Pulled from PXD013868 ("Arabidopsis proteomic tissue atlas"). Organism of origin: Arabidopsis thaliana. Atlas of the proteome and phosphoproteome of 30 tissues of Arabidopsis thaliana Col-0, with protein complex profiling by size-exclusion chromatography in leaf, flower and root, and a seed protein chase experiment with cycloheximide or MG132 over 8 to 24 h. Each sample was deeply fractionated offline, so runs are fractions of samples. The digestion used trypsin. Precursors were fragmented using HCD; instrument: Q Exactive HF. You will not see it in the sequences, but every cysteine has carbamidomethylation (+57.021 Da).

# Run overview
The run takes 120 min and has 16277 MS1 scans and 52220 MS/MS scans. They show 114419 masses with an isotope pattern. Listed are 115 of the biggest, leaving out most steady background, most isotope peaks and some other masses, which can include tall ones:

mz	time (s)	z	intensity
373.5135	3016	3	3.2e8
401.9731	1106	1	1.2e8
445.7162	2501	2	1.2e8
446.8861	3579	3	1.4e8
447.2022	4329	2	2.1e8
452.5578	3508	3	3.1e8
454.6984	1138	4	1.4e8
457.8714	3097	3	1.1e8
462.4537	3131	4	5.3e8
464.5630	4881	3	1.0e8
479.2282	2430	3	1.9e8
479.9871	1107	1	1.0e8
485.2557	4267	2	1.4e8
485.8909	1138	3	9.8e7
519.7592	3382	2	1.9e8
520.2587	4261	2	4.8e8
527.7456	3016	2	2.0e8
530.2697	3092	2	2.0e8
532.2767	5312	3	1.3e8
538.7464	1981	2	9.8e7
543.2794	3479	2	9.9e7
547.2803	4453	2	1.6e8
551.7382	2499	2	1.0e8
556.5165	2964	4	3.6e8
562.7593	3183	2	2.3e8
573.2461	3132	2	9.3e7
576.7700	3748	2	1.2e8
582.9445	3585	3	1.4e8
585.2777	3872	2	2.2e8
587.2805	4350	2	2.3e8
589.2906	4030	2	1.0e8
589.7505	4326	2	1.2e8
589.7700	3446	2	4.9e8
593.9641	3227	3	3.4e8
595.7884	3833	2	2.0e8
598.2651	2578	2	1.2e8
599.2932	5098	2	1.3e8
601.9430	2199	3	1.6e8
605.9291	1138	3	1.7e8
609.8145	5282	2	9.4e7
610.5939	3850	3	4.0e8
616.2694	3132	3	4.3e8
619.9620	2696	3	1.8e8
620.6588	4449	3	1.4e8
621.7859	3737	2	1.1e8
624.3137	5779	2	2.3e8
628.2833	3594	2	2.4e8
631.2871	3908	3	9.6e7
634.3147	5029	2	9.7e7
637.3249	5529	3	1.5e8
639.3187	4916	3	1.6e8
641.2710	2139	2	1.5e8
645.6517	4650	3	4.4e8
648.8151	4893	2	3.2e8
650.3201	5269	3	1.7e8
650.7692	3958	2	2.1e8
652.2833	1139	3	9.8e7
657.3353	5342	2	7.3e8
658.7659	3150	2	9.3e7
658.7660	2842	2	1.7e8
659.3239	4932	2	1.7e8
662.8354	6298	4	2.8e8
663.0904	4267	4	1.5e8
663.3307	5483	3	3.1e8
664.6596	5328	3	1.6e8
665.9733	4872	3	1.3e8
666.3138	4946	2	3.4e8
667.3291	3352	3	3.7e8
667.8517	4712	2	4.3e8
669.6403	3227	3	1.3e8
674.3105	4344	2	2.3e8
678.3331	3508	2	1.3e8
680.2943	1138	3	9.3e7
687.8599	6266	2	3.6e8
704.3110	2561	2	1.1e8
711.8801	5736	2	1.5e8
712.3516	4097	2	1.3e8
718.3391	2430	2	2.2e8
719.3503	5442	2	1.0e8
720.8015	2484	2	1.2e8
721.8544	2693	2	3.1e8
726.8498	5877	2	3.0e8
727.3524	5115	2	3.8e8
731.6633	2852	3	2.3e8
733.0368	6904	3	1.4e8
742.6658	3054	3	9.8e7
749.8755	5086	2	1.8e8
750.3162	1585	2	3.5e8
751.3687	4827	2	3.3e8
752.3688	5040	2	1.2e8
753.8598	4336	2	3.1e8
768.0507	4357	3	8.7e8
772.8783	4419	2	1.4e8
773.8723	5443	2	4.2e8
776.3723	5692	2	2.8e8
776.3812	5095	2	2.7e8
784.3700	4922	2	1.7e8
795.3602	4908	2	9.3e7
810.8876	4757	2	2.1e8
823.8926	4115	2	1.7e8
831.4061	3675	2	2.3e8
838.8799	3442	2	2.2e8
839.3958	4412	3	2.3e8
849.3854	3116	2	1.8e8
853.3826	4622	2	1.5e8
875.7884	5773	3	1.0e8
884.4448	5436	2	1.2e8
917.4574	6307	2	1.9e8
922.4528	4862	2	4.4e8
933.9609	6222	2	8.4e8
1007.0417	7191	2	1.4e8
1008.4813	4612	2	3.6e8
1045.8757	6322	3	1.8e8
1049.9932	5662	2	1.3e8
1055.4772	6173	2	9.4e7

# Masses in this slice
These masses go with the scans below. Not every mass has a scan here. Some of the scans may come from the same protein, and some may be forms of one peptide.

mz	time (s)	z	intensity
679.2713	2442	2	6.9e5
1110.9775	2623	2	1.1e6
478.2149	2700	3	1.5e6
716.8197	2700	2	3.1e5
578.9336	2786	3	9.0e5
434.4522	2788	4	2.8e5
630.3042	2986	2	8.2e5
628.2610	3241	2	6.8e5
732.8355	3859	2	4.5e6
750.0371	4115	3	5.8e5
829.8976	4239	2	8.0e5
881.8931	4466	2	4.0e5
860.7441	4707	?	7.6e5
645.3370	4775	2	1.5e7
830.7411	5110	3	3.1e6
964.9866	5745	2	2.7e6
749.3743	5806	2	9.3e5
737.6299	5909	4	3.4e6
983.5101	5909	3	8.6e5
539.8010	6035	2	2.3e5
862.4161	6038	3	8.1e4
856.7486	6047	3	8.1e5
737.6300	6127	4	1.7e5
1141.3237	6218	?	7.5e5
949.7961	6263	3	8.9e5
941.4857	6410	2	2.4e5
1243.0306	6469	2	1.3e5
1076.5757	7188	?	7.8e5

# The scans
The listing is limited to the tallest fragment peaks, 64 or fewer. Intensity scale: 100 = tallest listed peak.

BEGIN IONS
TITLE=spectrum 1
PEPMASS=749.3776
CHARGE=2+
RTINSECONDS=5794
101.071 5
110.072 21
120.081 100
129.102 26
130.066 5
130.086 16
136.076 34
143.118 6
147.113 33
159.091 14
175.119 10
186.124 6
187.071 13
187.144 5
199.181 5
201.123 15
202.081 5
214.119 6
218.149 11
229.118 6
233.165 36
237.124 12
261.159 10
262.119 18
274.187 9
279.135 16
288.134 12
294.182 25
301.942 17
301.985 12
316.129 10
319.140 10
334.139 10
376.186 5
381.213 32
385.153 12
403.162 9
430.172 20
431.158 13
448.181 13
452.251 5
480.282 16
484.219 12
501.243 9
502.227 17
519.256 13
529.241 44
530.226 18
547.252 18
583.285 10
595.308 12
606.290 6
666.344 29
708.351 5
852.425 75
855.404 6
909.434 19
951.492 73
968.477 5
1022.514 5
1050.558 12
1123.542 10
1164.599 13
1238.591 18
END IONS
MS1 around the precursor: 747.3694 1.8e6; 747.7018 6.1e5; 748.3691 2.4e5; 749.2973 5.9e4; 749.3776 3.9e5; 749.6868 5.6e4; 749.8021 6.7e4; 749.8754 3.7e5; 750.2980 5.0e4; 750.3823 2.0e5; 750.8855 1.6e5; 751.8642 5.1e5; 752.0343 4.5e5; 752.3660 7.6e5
Interpreted peaks:
* 147.113 = y1
* 218.149 = y2
* 381.213 = y3
* 480.282 = y4
* 595.308 = y5
* 666.344 = y6
* 852.425 = y7
* 951.492 = y8
* 1050.558 = y9
* 1164.599 = y10
* 187.071 = b2
* 334.139 = b3
* 448.181 = b4
* 547.252 = b5
* 129.102 = y1-H2O
* 130.086 = y1-NH3
* 201.123 = y2-NH3
* 316.129 = b3-H2O
* 430.172 = b4-H2O
* 431.158 = b4-NH3
* 529.241 = b5-H2O
* 530.226 = b5-NH3
* 519.256 = a5
* 186.124 = internal NV-CO
* 214.119 = internal NV
* 262.119 = internal FN
* 319.140 = internal GFN
* 120.081 = imm(F)
* 136.076 = imm(Y)
* 159.091 = imm(W)
Candidate sequences:
- EGFNVVWADVYAK [0.90]
Protein: Paired amphipathic helix protein Sin3-like 2 (SNL2, Q9LFQ3)

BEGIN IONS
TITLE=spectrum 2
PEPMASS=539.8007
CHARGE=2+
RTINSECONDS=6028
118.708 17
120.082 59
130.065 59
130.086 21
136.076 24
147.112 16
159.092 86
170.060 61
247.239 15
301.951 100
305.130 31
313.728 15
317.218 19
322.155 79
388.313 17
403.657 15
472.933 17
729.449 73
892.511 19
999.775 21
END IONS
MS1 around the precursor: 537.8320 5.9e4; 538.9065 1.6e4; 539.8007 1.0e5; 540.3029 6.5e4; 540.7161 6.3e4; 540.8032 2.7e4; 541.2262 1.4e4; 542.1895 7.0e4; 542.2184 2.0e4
Interpreted peaks:
* 147.112 = y1
* 317.218 = y3
* 729.449 = y7
* 892.511 = y8
* 130.086 = y1-NH3
* 322.155 = a2
* 136.076 = imm(Y)
* 159.092 = imm(W)
Candidate sequences:
- WYLDIAGLK [0.90]
Protein: At4g19645 (At4g19645, Q8GSI6)

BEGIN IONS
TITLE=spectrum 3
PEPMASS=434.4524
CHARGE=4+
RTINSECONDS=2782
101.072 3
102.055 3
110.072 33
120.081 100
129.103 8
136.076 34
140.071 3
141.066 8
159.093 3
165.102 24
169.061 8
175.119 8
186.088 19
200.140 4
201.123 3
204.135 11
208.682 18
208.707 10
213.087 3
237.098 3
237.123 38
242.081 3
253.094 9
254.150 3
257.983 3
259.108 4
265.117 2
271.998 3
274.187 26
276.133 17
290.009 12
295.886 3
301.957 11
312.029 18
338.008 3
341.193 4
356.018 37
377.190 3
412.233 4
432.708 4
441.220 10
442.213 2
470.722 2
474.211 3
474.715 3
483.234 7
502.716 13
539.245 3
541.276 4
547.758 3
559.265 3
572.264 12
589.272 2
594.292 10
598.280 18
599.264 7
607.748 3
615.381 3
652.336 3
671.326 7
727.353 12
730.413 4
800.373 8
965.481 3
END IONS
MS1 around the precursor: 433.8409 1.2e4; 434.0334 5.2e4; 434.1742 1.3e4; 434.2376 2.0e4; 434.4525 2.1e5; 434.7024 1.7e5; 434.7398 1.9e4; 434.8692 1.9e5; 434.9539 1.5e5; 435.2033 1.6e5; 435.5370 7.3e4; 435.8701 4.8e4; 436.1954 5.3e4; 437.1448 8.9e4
Interpreted peaks:
* 204.135 = y2
* 341.193 = y3
* 412.233 = y4
* 541.276 = y5
* 727.353 = y6
* 432.708 = y7++
* 483.234 = y8++
* 547.758 = y9++
* 598.280 = y10++
* 276.133 = b2
* 129.103 = y1-H2O
* 474.715 = y8-NH3++
* 539.245 = y9-NH3++
* 589.272 = y10-H2O++
* 259.108 = b2-NH3
* 237.123 = internal TY-CO
* 265.117 = internal TY
* 101.072 = imm(Q)
* 102.055 = imm(E)
* 110.072 = imm(H)
* 120.081 = imm(F)
* 136.076 = imm(Y)
* 159.093 = imm(W)
Candidate sequences:
- FQTYTETHWEAHGK [0.99]
Protein: hypothetical protein (AT9943_LOCUS17204, A0A7G2F590)

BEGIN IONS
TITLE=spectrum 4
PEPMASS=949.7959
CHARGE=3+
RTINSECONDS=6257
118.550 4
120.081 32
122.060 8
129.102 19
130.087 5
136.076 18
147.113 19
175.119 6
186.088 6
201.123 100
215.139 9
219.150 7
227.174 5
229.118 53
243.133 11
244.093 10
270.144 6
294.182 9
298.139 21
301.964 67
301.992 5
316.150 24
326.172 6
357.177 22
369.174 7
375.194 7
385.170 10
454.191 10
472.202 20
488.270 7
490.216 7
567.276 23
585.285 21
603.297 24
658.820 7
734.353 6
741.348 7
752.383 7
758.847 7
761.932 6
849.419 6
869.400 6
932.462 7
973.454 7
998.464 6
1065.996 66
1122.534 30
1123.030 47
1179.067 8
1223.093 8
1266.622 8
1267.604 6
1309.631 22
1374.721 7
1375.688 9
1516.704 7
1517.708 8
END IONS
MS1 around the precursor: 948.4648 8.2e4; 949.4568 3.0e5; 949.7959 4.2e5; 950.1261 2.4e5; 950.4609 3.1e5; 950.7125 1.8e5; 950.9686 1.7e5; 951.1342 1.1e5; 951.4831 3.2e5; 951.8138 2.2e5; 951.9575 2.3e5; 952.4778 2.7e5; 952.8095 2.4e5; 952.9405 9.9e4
Interpreted peaks:
* 147.113 = y1
* 294.182 = y2
* 741.348 = y6
* 869.400 = y7
* 998.464 = y8
* 1516.704 = y13
* 758.847 = y13++
* 1065.996 = y19++
* 1122.534 = y20++
* 1179.067 = y21++
* 1309.631 = y24++
* 229.118 = b2
* 316.150 = b3
* 490.216 = b5
* 603.297 = b6
* 129.102 = y1-H2O
* 130.087 = y1-NH3
* 298.139 = b3-H2O
* 385.170 = b4-H2O
* 472.202 = b5-H2O
* 585.285 = b6-H2O
* 201.123 = a2
* 186.088 = internal QG
* 227.174 = internal LI
* 244.093 = internal NE
* 120.081 = imm(F)
* 1123.030 = y20++ M+1
* 1517.708 = y13 M+1
Candidate sequences:
- DLSSSLIGESLLDSSSEKEQGNEFFK picked at isotope +1 [0.90]
Protein: TPR5 (At1g56440, A0A178WG02)

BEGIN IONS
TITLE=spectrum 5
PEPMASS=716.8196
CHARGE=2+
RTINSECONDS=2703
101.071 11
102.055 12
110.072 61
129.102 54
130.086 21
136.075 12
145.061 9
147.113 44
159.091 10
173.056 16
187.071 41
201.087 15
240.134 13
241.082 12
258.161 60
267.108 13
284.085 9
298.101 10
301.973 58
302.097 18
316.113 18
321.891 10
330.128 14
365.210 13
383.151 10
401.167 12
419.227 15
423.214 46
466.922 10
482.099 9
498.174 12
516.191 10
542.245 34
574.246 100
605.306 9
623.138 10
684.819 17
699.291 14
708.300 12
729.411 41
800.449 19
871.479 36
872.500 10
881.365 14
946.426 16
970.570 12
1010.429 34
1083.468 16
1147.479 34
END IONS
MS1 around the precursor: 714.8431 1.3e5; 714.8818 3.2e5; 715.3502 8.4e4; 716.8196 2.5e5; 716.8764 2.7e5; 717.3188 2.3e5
Interpreted peaks:
* 147.113 = y1
* 419.227 = y4
* 605.306 = y5
* 1010.429 = y8
* 1147.479 = y9
* 574.246 = y9++
* 423.214 = b3
* 699.291 = b5
* 129.102 = y1-H2O
* 130.086 = y1-NH3
* 946.426 = y8-CH4SO
* 542.245 = y9-CH4SO++
* 258.161 = a2
* 684.819 = precursor-CH4SO++
* 708.300 = precursor-NH3++
* 145.061 = internal SG
* 267.108 = internal HE
* 101.071 = imm(Q)
* 102.055 = imm(E)
* 110.072 = imm(H)
* 159.091 = imm(W)
Candidate sequences:
- WVHEM[Oxidation]EWSGQK [0.99]
Protein: Serine carboxypeptidase-like 48 (SCPL48, Q56WF8)

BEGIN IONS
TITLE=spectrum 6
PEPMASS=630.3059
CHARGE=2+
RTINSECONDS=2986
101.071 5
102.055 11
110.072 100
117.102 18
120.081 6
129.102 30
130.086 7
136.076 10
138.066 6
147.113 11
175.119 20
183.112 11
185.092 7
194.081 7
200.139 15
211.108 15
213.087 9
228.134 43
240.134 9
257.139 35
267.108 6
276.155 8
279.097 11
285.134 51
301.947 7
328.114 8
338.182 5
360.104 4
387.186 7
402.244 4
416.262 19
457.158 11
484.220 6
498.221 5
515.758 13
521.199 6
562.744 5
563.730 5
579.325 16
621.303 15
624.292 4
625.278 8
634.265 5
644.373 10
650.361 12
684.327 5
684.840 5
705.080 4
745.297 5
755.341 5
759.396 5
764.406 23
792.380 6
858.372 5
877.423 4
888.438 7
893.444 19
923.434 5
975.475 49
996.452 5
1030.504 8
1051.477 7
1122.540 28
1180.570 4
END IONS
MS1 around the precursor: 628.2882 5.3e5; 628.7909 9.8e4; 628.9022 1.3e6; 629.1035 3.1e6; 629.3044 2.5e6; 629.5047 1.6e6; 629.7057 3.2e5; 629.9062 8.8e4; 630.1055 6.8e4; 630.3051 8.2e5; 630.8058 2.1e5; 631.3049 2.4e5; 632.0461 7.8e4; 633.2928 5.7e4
Interpreted peaks:
* 175.119 = y1
* 402.244 = y3
* 644.373 = y5
* 759.396 = y6
* 888.438 = y7
* 975.475 = y8
* 1122.540 = y9
* 285.134 = b2
* 858.372 = b7
* 257.139 = a2
* 621.303 = precursor-H2O++
* 200.139 = internal QV-CO
* 228.134 = internal QV
* 101.071 = imm(Q)
* 102.055 = imm(E)
* 110.072 = imm(H)
* 120.081 = imm(F)
Candidate sequences:
- HFSEDLEQVR [0.99]
Protein: Ubiquinone biosynthesis protein COQ4 homolog, mitochondrial (At2g03690, Q9ZPR0)

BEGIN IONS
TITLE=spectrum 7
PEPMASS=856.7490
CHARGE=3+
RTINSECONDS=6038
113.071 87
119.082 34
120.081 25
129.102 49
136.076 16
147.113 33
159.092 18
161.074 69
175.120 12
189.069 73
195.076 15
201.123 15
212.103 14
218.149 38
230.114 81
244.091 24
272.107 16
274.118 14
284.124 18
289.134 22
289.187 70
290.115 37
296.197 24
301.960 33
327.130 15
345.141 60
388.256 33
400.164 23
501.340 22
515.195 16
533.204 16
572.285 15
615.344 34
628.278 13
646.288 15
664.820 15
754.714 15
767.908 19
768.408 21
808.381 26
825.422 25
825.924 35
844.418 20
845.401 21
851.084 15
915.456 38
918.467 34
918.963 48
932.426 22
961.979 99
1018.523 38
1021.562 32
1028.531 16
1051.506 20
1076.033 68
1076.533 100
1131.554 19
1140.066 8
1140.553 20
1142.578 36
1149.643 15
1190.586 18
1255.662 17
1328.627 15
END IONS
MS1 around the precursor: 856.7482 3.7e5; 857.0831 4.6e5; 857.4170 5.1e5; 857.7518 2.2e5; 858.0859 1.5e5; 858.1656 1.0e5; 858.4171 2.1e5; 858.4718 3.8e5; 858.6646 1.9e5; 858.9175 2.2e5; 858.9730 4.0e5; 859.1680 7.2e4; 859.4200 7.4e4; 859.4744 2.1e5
Interpreted peaks:
* 147.113 = y1
* 218.149 = y2
* 289.187 = y3
* 388.256 = y4
* 501.340 = y5
* 1021.562 = y9
* 1149.643 = y10
* 767.908 = y14++
* 825.422 = y15++
* 918.467 = y16++
* 961.979 = y17++
* 1018.523 = y18++
* 1076.033 = y19++
* 1140.066 = y20++
* 1190.586 = y21++
* 189.069 = b2
* 290.115 = b3
* 533.204 = b5
* 646.288 = b6
* 129.102 = y1-H2O
* 201.123 = y2-NH3
* 1131.554 = y20-NH3++
* 272.107 = b3-H2O
* 400.164 = b4-H2O
* 515.195 = b5-H2O
* 628.278 = b6-H2O
* 161.074 = a2
* 212.103 = internal TQ-H2O
* 230.114 = internal TQ
* 244.091 = internal QD
* 274.118 = internal SW
* 327.130 = internal TQD-H2O
* 345.141 = internal TQD
* 136.076 = imm(Y)
* 159.092 = imm(W)
* 768.408 = y14++ M+1
* 825.924 = y15++ M+1
* 918.963 = y16++ M+1
* 1076.533 = y19++ M+1
Candidate sequences:
- GMTQDLSWDNAAEKYEEVLVAAK [0.99]
Protein: Starch synthase 2, chloroplastic/amyloplastic (SS2, Q9MAC8)

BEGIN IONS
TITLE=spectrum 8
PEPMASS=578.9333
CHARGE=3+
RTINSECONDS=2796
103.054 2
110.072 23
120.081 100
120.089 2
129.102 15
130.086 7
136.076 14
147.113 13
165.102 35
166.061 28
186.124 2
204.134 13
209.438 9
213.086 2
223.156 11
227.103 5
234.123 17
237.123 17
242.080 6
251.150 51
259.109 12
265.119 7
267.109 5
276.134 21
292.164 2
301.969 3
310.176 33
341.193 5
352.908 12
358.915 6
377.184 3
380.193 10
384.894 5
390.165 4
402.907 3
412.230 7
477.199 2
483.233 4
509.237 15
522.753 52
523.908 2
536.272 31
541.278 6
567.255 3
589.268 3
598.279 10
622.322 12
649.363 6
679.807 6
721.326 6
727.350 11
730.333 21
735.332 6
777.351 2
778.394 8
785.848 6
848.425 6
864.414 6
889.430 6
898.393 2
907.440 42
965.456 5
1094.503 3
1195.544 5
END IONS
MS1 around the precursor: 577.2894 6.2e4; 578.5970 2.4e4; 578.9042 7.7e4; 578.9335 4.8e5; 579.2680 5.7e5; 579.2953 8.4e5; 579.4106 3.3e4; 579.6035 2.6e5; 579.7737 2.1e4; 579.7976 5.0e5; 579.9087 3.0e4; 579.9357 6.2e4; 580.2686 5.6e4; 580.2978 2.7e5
Same neutral mass as scan 3, at another charge and at about the same time. The peaks in common include that scan's b2, y2, y3, y4, y5, y6, y8++ and y10++.
Interpreted peaks:
* 147.113 = y1
* 204.134 = y2
* 341.193 = y3
* 412.230 = y4
* 541.278 = y5
* 727.350 = y6
* 864.414 = y7
* 965.456 = y8
* 483.233 = y8++
* 1094.503 = y9
* 1195.544 = y10
* 598.279 = y10++
* 679.807 = y11++
* 730.333 = y12++
* 276.134 = b2
* 377.184 = b3
* 129.102 = y1-H2O
* 130.086 = y1-NH3
* 186.124 = y2-H2O
* 589.268 = y10-H2O++
* 721.326 = y12-H2O++
* 259.109 = b2-NH3
* 785.848 = b13-H2O++
* 110.072 = imm(H)
* 120.081 = imm(F)
* 136.076 = imm(Y)
Candidate sequences:
- FQTYTETHWEAHGK [0.99]
Protein: hypothetical protein (AT9943_LOCUS17204, A0A7G2F590)

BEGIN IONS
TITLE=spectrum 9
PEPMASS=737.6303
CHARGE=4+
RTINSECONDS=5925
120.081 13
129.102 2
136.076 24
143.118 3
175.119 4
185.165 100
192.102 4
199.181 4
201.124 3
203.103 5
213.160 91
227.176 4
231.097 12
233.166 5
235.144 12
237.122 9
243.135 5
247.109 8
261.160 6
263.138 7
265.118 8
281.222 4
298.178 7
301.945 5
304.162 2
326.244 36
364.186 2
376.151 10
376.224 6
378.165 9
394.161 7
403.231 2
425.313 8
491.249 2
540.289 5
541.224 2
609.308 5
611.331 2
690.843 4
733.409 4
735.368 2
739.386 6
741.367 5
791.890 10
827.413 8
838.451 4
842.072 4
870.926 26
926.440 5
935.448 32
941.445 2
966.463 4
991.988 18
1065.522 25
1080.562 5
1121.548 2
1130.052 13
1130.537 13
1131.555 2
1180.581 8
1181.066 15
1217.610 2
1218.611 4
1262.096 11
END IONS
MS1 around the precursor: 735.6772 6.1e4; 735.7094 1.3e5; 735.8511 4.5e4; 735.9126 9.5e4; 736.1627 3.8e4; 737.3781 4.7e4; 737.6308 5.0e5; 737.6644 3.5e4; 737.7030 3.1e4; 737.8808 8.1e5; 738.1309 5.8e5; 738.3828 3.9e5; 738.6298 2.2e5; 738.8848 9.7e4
Interpreted peaks:
* 175.119 = y1
* 304.162 = y2
* 403.231 = y3
* 540.289 = y4
* 611.331 = y5
* 739.386 = y6
* 838.451 = y7
* 1080.562 = y9
* 1217.610 = y10
* 609.308 = y10++
* 690.843 = y11++
* 741.367 = y12++
* 791.890 = y13++
* 827.413 = y14++
* 870.926 = y15++
* 935.448 = y16++
* 991.988 = y17++
* 1065.522 = y18++
* 1130.052 = y19++
* 1262.096 = y21++
* 213.160 = b2
* 326.244 = b3
* 425.313 = b4
* 926.440 = y16-H2O++
* 185.165 = a2
* 199.181 = internal II-CO
* 203.103 = internal TT
* 227.176 = internal II
* 231.097 = internal TE
* 233.166 = internal FL-CO
* 235.144 = internal VY-CO
* 237.122 = internal YT-CO
* 243.135 = internal LE
* 247.109 = internal YT-H2O
* 261.160 = internal FL
* 263.138 = internal VY
* 265.118 = internal YT
* 364.186 = internal VYT
* 376.151 = internal YTE-H2O
* 376.224 = internal IVY
* 378.165 = internal TEF
* 394.161 = internal YTE
* 491.249 = internal TEFL
* 120.081 = imm(F)
* 136.076 = imm(Y)
Candidate sequences:
- VIIVYTEFLESATTYHNQVQAHVER [0.99]
Protein: hypothetical protein (AT9943_LOCUS17204, A0A7G2F590)

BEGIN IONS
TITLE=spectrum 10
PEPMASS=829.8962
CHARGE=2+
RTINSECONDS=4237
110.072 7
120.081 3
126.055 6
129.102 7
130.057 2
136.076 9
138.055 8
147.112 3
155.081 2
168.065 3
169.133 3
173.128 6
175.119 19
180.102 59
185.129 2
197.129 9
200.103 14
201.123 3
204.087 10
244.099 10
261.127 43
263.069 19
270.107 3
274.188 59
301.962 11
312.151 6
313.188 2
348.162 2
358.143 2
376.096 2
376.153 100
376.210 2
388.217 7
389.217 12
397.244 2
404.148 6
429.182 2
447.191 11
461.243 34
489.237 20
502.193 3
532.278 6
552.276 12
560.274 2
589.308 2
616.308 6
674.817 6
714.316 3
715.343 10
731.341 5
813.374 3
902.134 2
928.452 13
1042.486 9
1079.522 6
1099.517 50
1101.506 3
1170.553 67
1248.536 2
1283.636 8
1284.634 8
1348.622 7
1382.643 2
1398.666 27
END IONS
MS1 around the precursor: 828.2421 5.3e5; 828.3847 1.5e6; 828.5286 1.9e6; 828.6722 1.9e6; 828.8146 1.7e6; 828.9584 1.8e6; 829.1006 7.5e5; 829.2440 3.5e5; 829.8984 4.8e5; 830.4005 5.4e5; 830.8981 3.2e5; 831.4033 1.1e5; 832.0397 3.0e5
Interpreted peaks:
* 175.119 = y1
* 274.188 = y2
* 389.217 = y3
* 552.276 = y4
* 715.343 = y5
* 928.452 = y7
* 1042.486 = y8
* 1099.517 = y9
* 1170.553 = y10
* 1283.636 = y11
* 1398.666 = y12
* 261.127 = b2
* 376.153 = b3
* 489.237 = b4
* 560.274 = b5
* 731.341 = b7
* 197.129 = b2-CH4SO
* 358.143 = b3-H2O
* 714.316 = b7-NH3
* 813.374 = b8-NH3
* 348.162 = a3
* 461.243 = a4
* 532.278 = a5
* 185.129 = internal IA
* 263.069 = internal M[Oxidation]D
* 447.191 = internal M[Oxidation]DIA
* 136.076 = imm(Y)
* 1284.634 = y11 M+1
Candidate sequences:
- IM[Oxidation]DIAGNVNYYDVR [0.99]
Protein: Serine carboxypeptidase-like 48 (SCPL48, Q56WF8)

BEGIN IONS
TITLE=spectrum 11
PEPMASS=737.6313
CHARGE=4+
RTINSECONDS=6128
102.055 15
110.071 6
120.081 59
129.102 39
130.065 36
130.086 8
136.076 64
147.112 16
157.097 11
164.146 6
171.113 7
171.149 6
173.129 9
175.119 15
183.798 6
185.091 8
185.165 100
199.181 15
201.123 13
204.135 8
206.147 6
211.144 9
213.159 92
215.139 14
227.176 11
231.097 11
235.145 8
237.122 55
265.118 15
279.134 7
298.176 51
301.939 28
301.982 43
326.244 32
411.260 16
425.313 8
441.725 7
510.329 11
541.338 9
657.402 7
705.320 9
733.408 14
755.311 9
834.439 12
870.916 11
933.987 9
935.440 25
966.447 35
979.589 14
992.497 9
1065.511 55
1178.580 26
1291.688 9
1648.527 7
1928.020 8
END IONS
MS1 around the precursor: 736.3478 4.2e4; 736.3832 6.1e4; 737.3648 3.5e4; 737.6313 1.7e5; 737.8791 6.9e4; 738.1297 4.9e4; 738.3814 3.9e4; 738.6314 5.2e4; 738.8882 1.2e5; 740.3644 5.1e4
Same precursor as scan 9, but 3 min later. Shared peaks include scan 9's b2, b3, b4, y1, y15++, y16++ and y18++.
Interpreted peaks:
* 175.119 = y1
* 870.916 = y15++
* 935.440 = y16++
* 1065.511 = y18++
* 213.159 = b2
* 326.244 = b3
* 425.313 = b4
* 185.165 = a2
* 199.181 = internal II-CO
* 227.176 = internal II
* 231.097 = internal TE
* 237.122 = internal YT-CO
* 265.118 = internal YT
* 102.055 = imm(E)
* 110.071 = imm(H)
* 120.081 = imm(F)
* 136.076 = imm(Y)
Candidate sequences:
- VIIVYTEFLESATTYHNQVQAHVER [0.90]
Protein: hypothetical protein (AT9943_LOCUS17204, A0A7G2F590)

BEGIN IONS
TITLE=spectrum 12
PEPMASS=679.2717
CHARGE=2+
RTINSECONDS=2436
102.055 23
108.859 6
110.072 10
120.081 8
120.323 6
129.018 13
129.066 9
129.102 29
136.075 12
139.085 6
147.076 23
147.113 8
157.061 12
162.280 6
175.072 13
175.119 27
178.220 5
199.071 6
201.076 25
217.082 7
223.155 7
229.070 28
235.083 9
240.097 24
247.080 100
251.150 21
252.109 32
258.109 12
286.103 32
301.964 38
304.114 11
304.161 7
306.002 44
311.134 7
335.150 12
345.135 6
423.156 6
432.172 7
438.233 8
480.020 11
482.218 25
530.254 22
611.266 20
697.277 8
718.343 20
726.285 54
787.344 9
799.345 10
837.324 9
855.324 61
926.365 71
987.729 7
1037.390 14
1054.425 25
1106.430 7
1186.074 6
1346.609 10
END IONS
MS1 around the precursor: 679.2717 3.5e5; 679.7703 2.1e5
Interpreted peaks:
* 175.119 = y1
* 335.150 = y2
* 482.218 = y3
* 611.266 = y4
* 726.285 = y5
* 855.324 = y6
* 926.365 = y7
* 1054.425 = y8
* 175.072 = b2
* 304.114 = b3
* 432.172 = b4
* 837.324 = y6-H2O
* 1037.390 = y8-NH3
* 157.061 = b2-H2O
* 286.103 = b3-H2O
* 147.076 = a2
* 199.071 = internal SE-H2O
* 217.082 = internal SE
* 240.097 = internal EQ-H2O
* 258.109 = internal EQ
* 102.055 = imm(E)
* 120.081 = imm(F)
Candidate sequences:
- SSEQAEDEFCR [0.99]
Protein: Protein kinase domain-containing protein (C24_LOCUS13180, A0A5S9XDU5)

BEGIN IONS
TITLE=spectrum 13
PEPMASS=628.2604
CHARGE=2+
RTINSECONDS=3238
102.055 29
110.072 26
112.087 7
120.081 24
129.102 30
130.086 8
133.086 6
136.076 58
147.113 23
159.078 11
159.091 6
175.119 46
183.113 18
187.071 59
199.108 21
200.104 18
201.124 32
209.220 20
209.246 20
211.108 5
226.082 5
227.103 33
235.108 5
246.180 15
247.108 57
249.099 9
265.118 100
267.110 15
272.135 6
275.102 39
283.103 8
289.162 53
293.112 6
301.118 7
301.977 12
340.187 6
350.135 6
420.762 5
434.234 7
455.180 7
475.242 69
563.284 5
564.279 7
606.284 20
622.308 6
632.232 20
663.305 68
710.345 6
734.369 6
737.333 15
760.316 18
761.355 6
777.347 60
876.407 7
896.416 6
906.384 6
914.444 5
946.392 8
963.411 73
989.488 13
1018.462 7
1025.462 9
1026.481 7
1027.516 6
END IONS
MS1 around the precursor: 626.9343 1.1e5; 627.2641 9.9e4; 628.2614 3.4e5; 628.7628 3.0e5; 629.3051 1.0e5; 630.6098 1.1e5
Interpreted peaks:
* 175.119 = y1
* 289.162 = y2
* 475.242 = y3
* 606.284 = y4
* 663.305 = y5
* 777.347 = y6
* 906.384 = y7
* 963.411 = y8
* 293.112 = b2
* 350.135 = b3
* 272.135 = y2-NH3
* 760.316 = y6-NH3
* 946.392 = y8-NH3
* 275.102 = b2-H2O
* 632.232 = b6-H2O
* 102.055 = a1
* 265.118 = a2
* 159.078 = internal GE-CO
* 187.071 = internal GE
* 112.087 = imm(R-NH3)
* 136.076 = imm(Y)
* 159.091 = imm(W)
Candidate sequences:
- EYGENGMWNR [0.99]
Protein: Transducin/WD40 repeat-like superfamily protein (C24_LOCUS20931, A0A5S9Y0R6)

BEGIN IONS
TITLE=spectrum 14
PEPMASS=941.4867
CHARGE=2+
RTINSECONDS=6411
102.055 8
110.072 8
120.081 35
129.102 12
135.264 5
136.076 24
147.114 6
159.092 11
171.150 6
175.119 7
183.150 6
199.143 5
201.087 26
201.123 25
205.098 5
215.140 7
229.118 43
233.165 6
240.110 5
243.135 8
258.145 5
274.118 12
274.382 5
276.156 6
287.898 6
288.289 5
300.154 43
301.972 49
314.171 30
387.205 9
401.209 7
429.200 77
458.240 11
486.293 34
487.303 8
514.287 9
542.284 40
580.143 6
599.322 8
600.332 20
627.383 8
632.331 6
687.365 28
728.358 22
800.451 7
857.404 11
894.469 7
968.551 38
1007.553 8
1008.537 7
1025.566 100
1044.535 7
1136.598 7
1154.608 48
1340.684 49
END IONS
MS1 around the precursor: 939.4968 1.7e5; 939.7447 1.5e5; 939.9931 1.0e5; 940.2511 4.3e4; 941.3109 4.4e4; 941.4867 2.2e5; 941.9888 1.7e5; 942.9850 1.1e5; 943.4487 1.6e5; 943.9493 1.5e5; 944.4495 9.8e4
Interpreted peaks:
* 147.114 = y1
* 276.156 = y2
* 486.293 = y4
* 600.332 = y5
* 687.365 = y6
* 800.451 = y7
* 968.551 = y9
* 1025.566 = y10
* 1154.608 = y11
* 1340.684 = y12
* 229.118 = b2
* 300.154 = b3
* 429.200 = b4
* 542.284 = b5
* 728.358 = b6
* 857.404 = b7
* 129.102 = y1-H2O
* 258.145 = y2-H2O
* 1007.553 = y10-H2O
* 1008.537 = y10-NH3
* 1136.598 = y11-H2O
* 201.123 = a2
* 514.287 = a5
* 201.087 = internal AE
* 215.140 = internal EL-CO
* 243.135 = internal EL
* 314.171 = internal LAE
* 102.055 = imm(E)
* 159.092 = imm(W)
Candidate sequences:
- DLAELWEGPALSNPIEK [0.99]
Protein: Signal peptide peptidase-like 1 (SPPL1, Q93Z32)

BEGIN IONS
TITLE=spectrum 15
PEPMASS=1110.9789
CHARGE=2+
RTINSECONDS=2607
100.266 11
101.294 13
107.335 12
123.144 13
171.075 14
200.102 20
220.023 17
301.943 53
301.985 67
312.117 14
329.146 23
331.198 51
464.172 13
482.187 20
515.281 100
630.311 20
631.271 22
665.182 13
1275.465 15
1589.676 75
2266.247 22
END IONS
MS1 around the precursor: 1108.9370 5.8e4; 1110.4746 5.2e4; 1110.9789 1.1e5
Interpreted peaks: nothing assigned
Candidate sequences: none found
Several fragments fit a peptide of similar m/z: QAESTNPSDETDSLDDPSPSK (2+), giving b2 200.102, b3 329.146, y3 331.198, y5 515.281, y6 630.311, b6 631.271, y15 1589.676

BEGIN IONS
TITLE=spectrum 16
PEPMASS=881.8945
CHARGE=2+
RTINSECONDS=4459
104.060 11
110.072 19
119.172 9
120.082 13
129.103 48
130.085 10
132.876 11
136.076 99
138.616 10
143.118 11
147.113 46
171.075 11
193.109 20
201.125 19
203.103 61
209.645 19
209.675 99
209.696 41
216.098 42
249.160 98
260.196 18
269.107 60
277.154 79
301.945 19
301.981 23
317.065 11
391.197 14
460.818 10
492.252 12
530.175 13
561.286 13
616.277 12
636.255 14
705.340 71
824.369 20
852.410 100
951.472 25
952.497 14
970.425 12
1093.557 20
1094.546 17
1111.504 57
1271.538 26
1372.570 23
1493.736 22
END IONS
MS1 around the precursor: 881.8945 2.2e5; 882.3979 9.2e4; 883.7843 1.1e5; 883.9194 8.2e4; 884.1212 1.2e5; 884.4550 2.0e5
Interpreted peaks:
* 147.113 = y1
* 260.196 = y2
* 561.286 = y5
* 705.340 = y7
* 852.410 = y8
* 951.472 = y9
* 1111.504 = y10
* 1271.538 = y11
* 1372.570 = y12
* 277.154 = b2
* 391.197 = b3
* 129.103 = y1-H2O
* 130.085 = y1-NH3
* 249.160 = a2
* 216.098 = internal NT
* 120.082 = imm(F)
* 136.076 = imm(Y)
Candidate sequences:
- LYNTCCVFGSDGELK [0.99]
Protein: Omega-amidase, chloroplastic (NLP3, Q8RUF8)

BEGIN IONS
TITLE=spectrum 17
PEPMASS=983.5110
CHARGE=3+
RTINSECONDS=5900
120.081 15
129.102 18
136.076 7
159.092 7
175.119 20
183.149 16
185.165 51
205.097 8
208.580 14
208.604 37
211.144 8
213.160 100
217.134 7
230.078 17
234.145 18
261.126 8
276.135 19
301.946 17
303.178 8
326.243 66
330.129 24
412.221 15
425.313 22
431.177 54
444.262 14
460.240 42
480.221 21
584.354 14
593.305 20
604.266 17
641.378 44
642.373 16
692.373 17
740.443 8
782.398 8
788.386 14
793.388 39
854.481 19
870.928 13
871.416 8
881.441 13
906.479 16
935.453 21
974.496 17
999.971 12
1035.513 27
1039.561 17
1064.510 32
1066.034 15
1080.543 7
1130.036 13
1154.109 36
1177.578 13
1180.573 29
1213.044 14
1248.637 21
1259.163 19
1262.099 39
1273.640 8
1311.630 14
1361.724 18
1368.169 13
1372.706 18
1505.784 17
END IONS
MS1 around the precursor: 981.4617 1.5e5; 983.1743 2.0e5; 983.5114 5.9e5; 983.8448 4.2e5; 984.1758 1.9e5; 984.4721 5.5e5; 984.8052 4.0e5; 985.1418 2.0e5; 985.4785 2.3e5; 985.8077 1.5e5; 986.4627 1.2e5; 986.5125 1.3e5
Interpreted peaks:
* 175.119 = y1
* 1080.543 = y9
* 870.928 = y15++
* 935.453 = y16++
* 1130.036 = y19++
* 1180.573 = y20++
* 1262.099 = y21++
* 1311.630 = y22++
* 1368.169 = y23++
* 213.160 = b2
* 326.243 = b3
* 425.313 = b4
* 593.305 = y5-H2O
* 185.165 = a2
* 120.081 = imm(F)
* 136.076 = imm(Y)
Candidate sequences:
- VIIVYTEFLESATTYHNQVQAHVER picked at isotope +1 [0.90]
Protein: hypothetical protein (AT9943_LOCUS17204, A0A7G2F590)

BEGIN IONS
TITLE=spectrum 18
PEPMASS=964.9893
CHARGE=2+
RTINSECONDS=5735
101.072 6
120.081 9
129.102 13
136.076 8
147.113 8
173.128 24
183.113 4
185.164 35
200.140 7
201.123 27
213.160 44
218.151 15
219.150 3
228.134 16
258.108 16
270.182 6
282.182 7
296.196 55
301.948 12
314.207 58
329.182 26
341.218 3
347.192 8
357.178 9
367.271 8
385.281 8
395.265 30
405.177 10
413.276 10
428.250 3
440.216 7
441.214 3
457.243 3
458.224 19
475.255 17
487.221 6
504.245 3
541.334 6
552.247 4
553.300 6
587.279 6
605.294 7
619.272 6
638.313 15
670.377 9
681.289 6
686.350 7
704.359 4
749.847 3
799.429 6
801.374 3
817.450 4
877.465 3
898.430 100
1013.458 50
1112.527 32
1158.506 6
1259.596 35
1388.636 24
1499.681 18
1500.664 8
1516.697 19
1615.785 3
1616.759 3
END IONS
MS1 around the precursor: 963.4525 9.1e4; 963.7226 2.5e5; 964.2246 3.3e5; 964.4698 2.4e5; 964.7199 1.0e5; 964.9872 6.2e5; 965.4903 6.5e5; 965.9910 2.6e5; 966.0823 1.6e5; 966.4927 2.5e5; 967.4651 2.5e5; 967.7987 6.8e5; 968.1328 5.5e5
Interpreted peaks:
* 147.113 = y1
* 218.151 = y2
* 347.192 = y3
* 475.255 = y4
* 638.313 = y5
* 801.374 = y6
* 898.430 = y7
* 1013.458 = y8
* 1112.527 = y9
* 1259.596 = y10
* 1388.636 = y11
* 1516.697 = y12
* 213.160 = b2
* 314.207 = b3
* 413.276 = b4
* 541.334 = b5
* 670.377 = b6
* 817.450 = b7
* 129.102 = y1-H2O
* 200.140 = y2-H2O
* 201.123 = y2-NH3
* 329.182 = y3-H2O
* 457.243 = y4-H2O
* 458.224 = y4-NH3
* 1499.681 = y12-NH3
* 749.847 = y12-H2O++
* 296.196 = b3-H2O
* 395.265 = b4-H2O
* 799.429 = b7-H2O
* 185.164 = a2
* 385.281 = a4
* 228.134 = internal VQ
* 258.108 = internal QE
* 357.178 = internal VQE
* 405.177 = internal QEF
* 428.250 = internal VTVQ
* 504.245 = internal VQEF
* 552.247 = internal PYYQ
* 681.289 = internal PYYQE
* 101.072 = imm(Q)
* 120.081 = imm(F)
* 136.076 = imm(Y)
Candidate sequences:
- IVTVQEFVDPYYQEAK [0.99]
Protein: hypothetical protein (AT9943_LOCUS17204, A0A7G2F590)

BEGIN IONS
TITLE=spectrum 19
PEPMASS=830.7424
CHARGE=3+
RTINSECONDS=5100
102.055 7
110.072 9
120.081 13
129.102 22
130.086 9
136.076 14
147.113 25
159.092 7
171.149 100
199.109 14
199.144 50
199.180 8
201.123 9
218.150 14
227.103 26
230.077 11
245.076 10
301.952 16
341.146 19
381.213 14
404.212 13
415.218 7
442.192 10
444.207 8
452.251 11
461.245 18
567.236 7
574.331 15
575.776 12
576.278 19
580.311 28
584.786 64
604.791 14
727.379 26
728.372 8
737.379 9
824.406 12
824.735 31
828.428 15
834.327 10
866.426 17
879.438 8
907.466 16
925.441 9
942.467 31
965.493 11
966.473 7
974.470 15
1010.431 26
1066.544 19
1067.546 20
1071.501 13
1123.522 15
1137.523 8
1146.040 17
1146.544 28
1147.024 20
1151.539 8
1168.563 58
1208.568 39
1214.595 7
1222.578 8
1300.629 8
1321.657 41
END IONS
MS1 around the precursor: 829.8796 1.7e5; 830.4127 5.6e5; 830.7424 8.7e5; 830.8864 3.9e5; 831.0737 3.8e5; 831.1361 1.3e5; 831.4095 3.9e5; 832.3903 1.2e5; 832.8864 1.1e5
Interpreted peaks:
* 147.113 = y1
* 218.150 = y2
* 381.213 = y3
* 452.251 = y4
* 580.311 = y6
* 727.379 = y7
* 828.428 = y8
* 942.467 = y9
* 1071.501 = y10
* 1168.563 = y11
* 584.786 = y11++
* 1146.040 = y21++
* 199.144 = b2
* 415.218 = b4
* 907.466 = b9
* 1208.568 = b11
* 604.791 = b11++
* 1321.657 = b12
* 129.102 = y1-H2O
* 130.086 = y1-NH3
* 201.123 = y2-NH3
* 925.441 = y9-NH3
* 1151.539 = y11-NH3
* 575.776 = y11-H2O++
* 576.278 = y11-NH3++
* 1137.523 = y21-NH3++
* 171.149 = a2
* 824.406 = precursor-H2O+++
* 824.735 = precursor-NH3+++
* 199.109 = internal PE-CO
* 227.103 = internal PE
* 341.146 = internal PEN
* 442.192 = internal PENT
* 444.207 = internal VSEQ
* 102.055 = imm(E)
* 110.072 = imm(H)
* 120.081 = imm(F)
* 136.076 = imm(Y)
* 159.092 = imm(W)
* 1146.544 = y21++ M+1
Candidate sequences:
- VVSEQVGHAWDLPENTFGAAYAK picked at isotope +1 [0.99]
Protein: Ubiquinone biosynthesis protein COQ4 homolog, mitochondrial (At2g03690, Q9ZPR0)

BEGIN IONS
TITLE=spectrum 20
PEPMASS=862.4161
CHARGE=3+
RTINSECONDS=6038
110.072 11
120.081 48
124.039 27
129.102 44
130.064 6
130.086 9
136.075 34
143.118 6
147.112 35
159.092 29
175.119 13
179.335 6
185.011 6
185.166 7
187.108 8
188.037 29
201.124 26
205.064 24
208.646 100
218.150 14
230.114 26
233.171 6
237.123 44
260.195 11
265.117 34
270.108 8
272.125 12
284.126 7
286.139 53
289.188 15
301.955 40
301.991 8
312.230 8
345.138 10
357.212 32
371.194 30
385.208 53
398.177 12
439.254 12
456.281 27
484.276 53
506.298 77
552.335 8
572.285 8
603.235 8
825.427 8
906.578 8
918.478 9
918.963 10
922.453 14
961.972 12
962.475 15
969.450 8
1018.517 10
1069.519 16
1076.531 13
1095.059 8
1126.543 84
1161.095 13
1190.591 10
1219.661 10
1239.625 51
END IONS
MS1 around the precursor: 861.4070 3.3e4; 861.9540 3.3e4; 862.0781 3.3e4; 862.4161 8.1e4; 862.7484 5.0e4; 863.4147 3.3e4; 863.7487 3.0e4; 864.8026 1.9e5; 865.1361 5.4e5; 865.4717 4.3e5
Interpreted peaks:
* 147.112 = y1
* 218.150 = y2
* 289.188 = y3
* 825.427 = y15++
* 918.478 = y16++
* 961.972 = y17++
* 1018.517 = y18++
* 1190.591 = y21++
* 205.064 = b2
* 129.102 = y1-H2O
* 130.086 = y1-NH3
* 201.124 = y2-NH3
* 136.075 = imm(Y)
* 159.092 = imm(W)
* 962.475 = y17++ M+1
Candidate sequences:
- GM[Oxidation]TQDLSWDNAAEKYEEVLVAAK picked at isotope +1 [0.85]
Protein: Starch synthase 2, chloroplastic/amyloplastic (SS2, Q9MAC8)

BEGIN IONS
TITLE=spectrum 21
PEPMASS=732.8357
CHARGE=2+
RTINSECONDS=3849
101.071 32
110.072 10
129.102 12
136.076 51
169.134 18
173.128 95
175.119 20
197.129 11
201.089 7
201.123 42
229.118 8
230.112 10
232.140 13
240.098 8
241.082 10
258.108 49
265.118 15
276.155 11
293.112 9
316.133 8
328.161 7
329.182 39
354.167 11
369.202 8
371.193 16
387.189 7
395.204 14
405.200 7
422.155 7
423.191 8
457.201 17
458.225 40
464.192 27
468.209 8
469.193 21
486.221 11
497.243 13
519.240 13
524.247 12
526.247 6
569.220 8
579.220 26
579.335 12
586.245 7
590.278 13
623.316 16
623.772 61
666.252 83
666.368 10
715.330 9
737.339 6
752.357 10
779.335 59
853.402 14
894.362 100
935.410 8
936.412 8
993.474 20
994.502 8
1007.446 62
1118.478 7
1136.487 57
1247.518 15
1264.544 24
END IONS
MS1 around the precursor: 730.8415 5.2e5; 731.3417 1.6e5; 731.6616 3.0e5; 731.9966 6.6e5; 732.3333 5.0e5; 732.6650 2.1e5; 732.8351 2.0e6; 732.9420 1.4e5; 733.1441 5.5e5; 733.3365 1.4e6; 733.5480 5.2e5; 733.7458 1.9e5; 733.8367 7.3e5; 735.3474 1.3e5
Interpreted peaks:
* 175.119 = y1
* 464.192 = y3
* 579.220 = y4
* 666.252 = y5
* 779.335 = y6
* 894.362 = y7
* 1007.446 = y8
* 1136.487 = y9
* 1264.544 = y10
* 201.123 = b2
* 329.182 = b3
* 458.225 = b4
* 1118.478 = y9-H2O
* 1247.518 = y10-NH3
* 623.772 = y10-H2O++
* 173.128 = a2
* 229.118 = internal LD
* 230.112 = internal QE-CO
* 240.098 = internal QE-H2O
* 258.108 = internal QE
* 371.193 = internal IQE
* 486.221 = internal QELD
* 101.071 = imm(Q)
Candidate sequences:
- SIQELDLSDCER [0.99]
Protein: Paired amphipathic helix protein Sin3-like 2 (SNL2, Q9LFQ3)
Likely also present: KPESEYGSGYGGQTEVEYGR (3+), giving y2 232.140, y3 395.204, y4 524.247, y5 623.316, y6 752.357, y7 853.402, b9 935.410

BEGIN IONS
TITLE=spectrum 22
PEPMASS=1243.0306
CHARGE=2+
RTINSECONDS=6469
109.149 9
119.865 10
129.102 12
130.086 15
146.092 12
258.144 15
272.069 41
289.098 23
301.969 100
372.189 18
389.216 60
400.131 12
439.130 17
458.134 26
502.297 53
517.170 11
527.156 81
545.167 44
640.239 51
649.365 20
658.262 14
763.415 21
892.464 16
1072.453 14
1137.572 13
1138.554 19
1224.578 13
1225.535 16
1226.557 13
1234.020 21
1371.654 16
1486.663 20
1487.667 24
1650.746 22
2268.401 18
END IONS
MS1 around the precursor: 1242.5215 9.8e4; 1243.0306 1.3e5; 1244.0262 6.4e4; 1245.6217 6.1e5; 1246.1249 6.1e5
Interpreted peaks:
* 389.216 = y3
* 502.297 = y4
* 649.365 = y5
* 763.415 = y6
* 892.464 = y7
* 1224.578 = y10
* 1371.654 = y11
* 1486.663 = y12
* 289.098 = b2
* 129.102 = y1-H2O
* 130.086 = y1-NH3
* 258.144 = y2-NH3
* 372.189 = y3-NH3
* 272.069 = b2-NH3
* 400.131 = b3-H2O
* 458.134 = b4-NH3
* 545.167 = b5-NH3
* 658.262 = b6-NH3
* 1234.020 = precursor-NH3++
* 439.130 = internal CYD
* 1487.667 = y12 M+1
Candidate sequences:
- QCEGSLCYDFSNMENFLNQK picked at isotope +1 [0.90]
Protein: Serine carboxypeptidase-like 48 (SCPL48, Q56WF8)

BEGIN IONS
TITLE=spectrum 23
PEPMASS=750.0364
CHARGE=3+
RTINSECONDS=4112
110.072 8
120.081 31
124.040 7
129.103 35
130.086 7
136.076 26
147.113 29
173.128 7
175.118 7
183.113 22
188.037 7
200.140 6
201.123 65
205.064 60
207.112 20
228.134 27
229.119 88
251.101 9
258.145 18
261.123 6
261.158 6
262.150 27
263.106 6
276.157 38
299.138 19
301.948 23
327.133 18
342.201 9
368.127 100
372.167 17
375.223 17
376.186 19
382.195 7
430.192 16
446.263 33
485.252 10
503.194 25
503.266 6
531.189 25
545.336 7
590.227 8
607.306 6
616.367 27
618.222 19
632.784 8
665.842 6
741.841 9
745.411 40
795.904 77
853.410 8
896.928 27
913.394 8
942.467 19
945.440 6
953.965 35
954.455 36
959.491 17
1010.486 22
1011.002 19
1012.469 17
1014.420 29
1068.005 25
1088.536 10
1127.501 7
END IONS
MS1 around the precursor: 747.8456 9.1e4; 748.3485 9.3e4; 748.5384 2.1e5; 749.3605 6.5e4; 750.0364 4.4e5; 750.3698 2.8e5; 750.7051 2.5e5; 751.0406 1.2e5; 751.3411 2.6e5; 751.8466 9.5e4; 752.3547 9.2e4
Interpreted peaks:
* 147.113 = y1
* 276.157 = y2
* 375.223 = y3
* 446.263 = y4
* 545.336 = y5
* 616.367 = y6
* 745.411 = y7
* 959.491 = y9
* 1088.536 = y10
* 665.842 = y12++
* 795.904 = y14++
* 853.410 = y15++
* 896.928 = y16++
* 953.965 = y17++
* 1010.486 = y18++
* 1068.005 = y19++
* 229.119 = b2
* 342.201 = b3
* 129.103 = y1-H2O
* 130.086 = y1-NH3
* 258.145 = y2-H2O
* 942.467 = y9-NH3
* 945.440 = y17-NH3++
* 201.123 = a2
* 200.140 = internal LN-CO
* 228.134 = internal LN
* 261.123 = internal PY
* 430.192 = internal DLNS
* 136.076 = imm(Y)
Candidate sequences:
- IDLNSDPYNKEDVEAVAVEK [0.99]
Protein: B3 domain-containing transcription repressor VAL1 (VAL1, Q8W4L5)

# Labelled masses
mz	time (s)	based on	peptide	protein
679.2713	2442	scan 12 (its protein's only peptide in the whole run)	SSEQAEDEFCR	Protein kinase domain-containing protein (A0A5S9XDU5) (rests on one peptide)
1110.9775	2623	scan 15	unlabelled	-
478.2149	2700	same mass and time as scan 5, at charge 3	WVHEM[Oxidation]EWSGQK	SCPL48
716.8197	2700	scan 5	WVHEM[Oxidation]EWSGQK	SCPL48
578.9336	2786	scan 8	FQTYTETHWEAHGK	hypothetical protein (A0A7G2F590)
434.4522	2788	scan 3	FQTYTETHWEAHGK	hypothetical protein (A0A7G2F590)
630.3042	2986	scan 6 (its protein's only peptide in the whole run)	HFSEDLEQVR	At2g03690 (rests on one peptide)
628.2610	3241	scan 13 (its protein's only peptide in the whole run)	EYGENGMWNR	Transducin/WD40 repeat-like superfamily protein (A0A5S9Y0R6) (rests on one peptide)
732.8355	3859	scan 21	SIQELDLSDCER	SNL2
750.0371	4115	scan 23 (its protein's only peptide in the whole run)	IDLNSDPYNKEDVEAVAVEK	VAL1 (rests on one peptide)
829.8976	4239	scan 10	IM[Oxidation]DIAGNVNYYDVR	SCPL48
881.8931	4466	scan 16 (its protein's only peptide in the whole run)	LYNTCCVFGSDGELK	NLP3 (rests on one peptide)
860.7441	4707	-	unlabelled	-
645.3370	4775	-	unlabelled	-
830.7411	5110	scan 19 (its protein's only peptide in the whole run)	VVSEQVGHAWDLPENTFGAAYAK picked at isotope +1	At2g03690 (rests on one peptide)
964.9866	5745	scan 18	IVTVQEFVDPYYQEAK	hypothetical protein (A0A7G2F590)
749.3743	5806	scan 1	EGFNVVWADVYAK	SNL2
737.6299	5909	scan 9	VIIVYTEFLESATTYHNQVQAHVER	hypothetical protein (A0A7G2F590)
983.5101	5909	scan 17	VIIVYTEFLESATTYHNQVQAHVER picked at isotope +1	hypothetical protein (A0A7G2F590)
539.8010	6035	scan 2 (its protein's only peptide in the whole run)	WYLDIAGLK	At4g19645 (Q8GSI6) (rests on one peptide)
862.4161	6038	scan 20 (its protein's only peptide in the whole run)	GM[Oxidation]TQDLSWDNAAEKYEEVLVAAK picked at isotope +1	SS2 (rests on one peptide)
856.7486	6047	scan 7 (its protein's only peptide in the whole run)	GMTQDLSWDNAAEKYEEVLVAAK	SS2 (rests on one peptide)
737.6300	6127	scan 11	VIIVYTEFLESATTYHNQVQAHVER	hypothetical protein (A0A7G2F590)
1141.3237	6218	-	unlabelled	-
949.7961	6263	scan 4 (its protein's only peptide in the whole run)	DLSSSLIGESLLDSSSEKEQGNEFFK picked at isotope +1	TPR5 (A0A178WG02) (rests on one peptide)
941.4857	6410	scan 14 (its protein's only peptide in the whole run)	DLAELWEGPALSNPIEK	SPPL1 (rests on one peptide)
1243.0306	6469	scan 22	QCEGSLCYDFSNMENFLNQK picked at isotope +1	SCPL48
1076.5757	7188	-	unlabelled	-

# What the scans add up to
- Scans 1 and 21: 2 peptides of Paired amphipathic helix protein Sin3-like 2 (SNL2, Q9LFQ3). These scans cover residues 454-465 and 619-631 of its 1367 residues.
- Scans 3, 8, 9, 11, 17 and 18: 3 peptides of hypothetical protein (AT9943_LOCUS17204, A0A7G2F590). These scans cover residues 217-230, 300-315 and 347-371 of its 437 residues.
- Scans 5, 10 and 22: 3 peptides of Serine carboxypeptidase-like 48 (SCPL48, Q56WF8). These scans cover residues 333-346, 348-367 and 432-442 of its 510 residues.
- Scans 6 and 19: 2 peptides of Ubiquinone biosynthesis protein COQ4 homolog, mitochondrial (At2g03690, Q9ZPR0). These scans cover residues 71-93 and 204-213 of its 226 residues.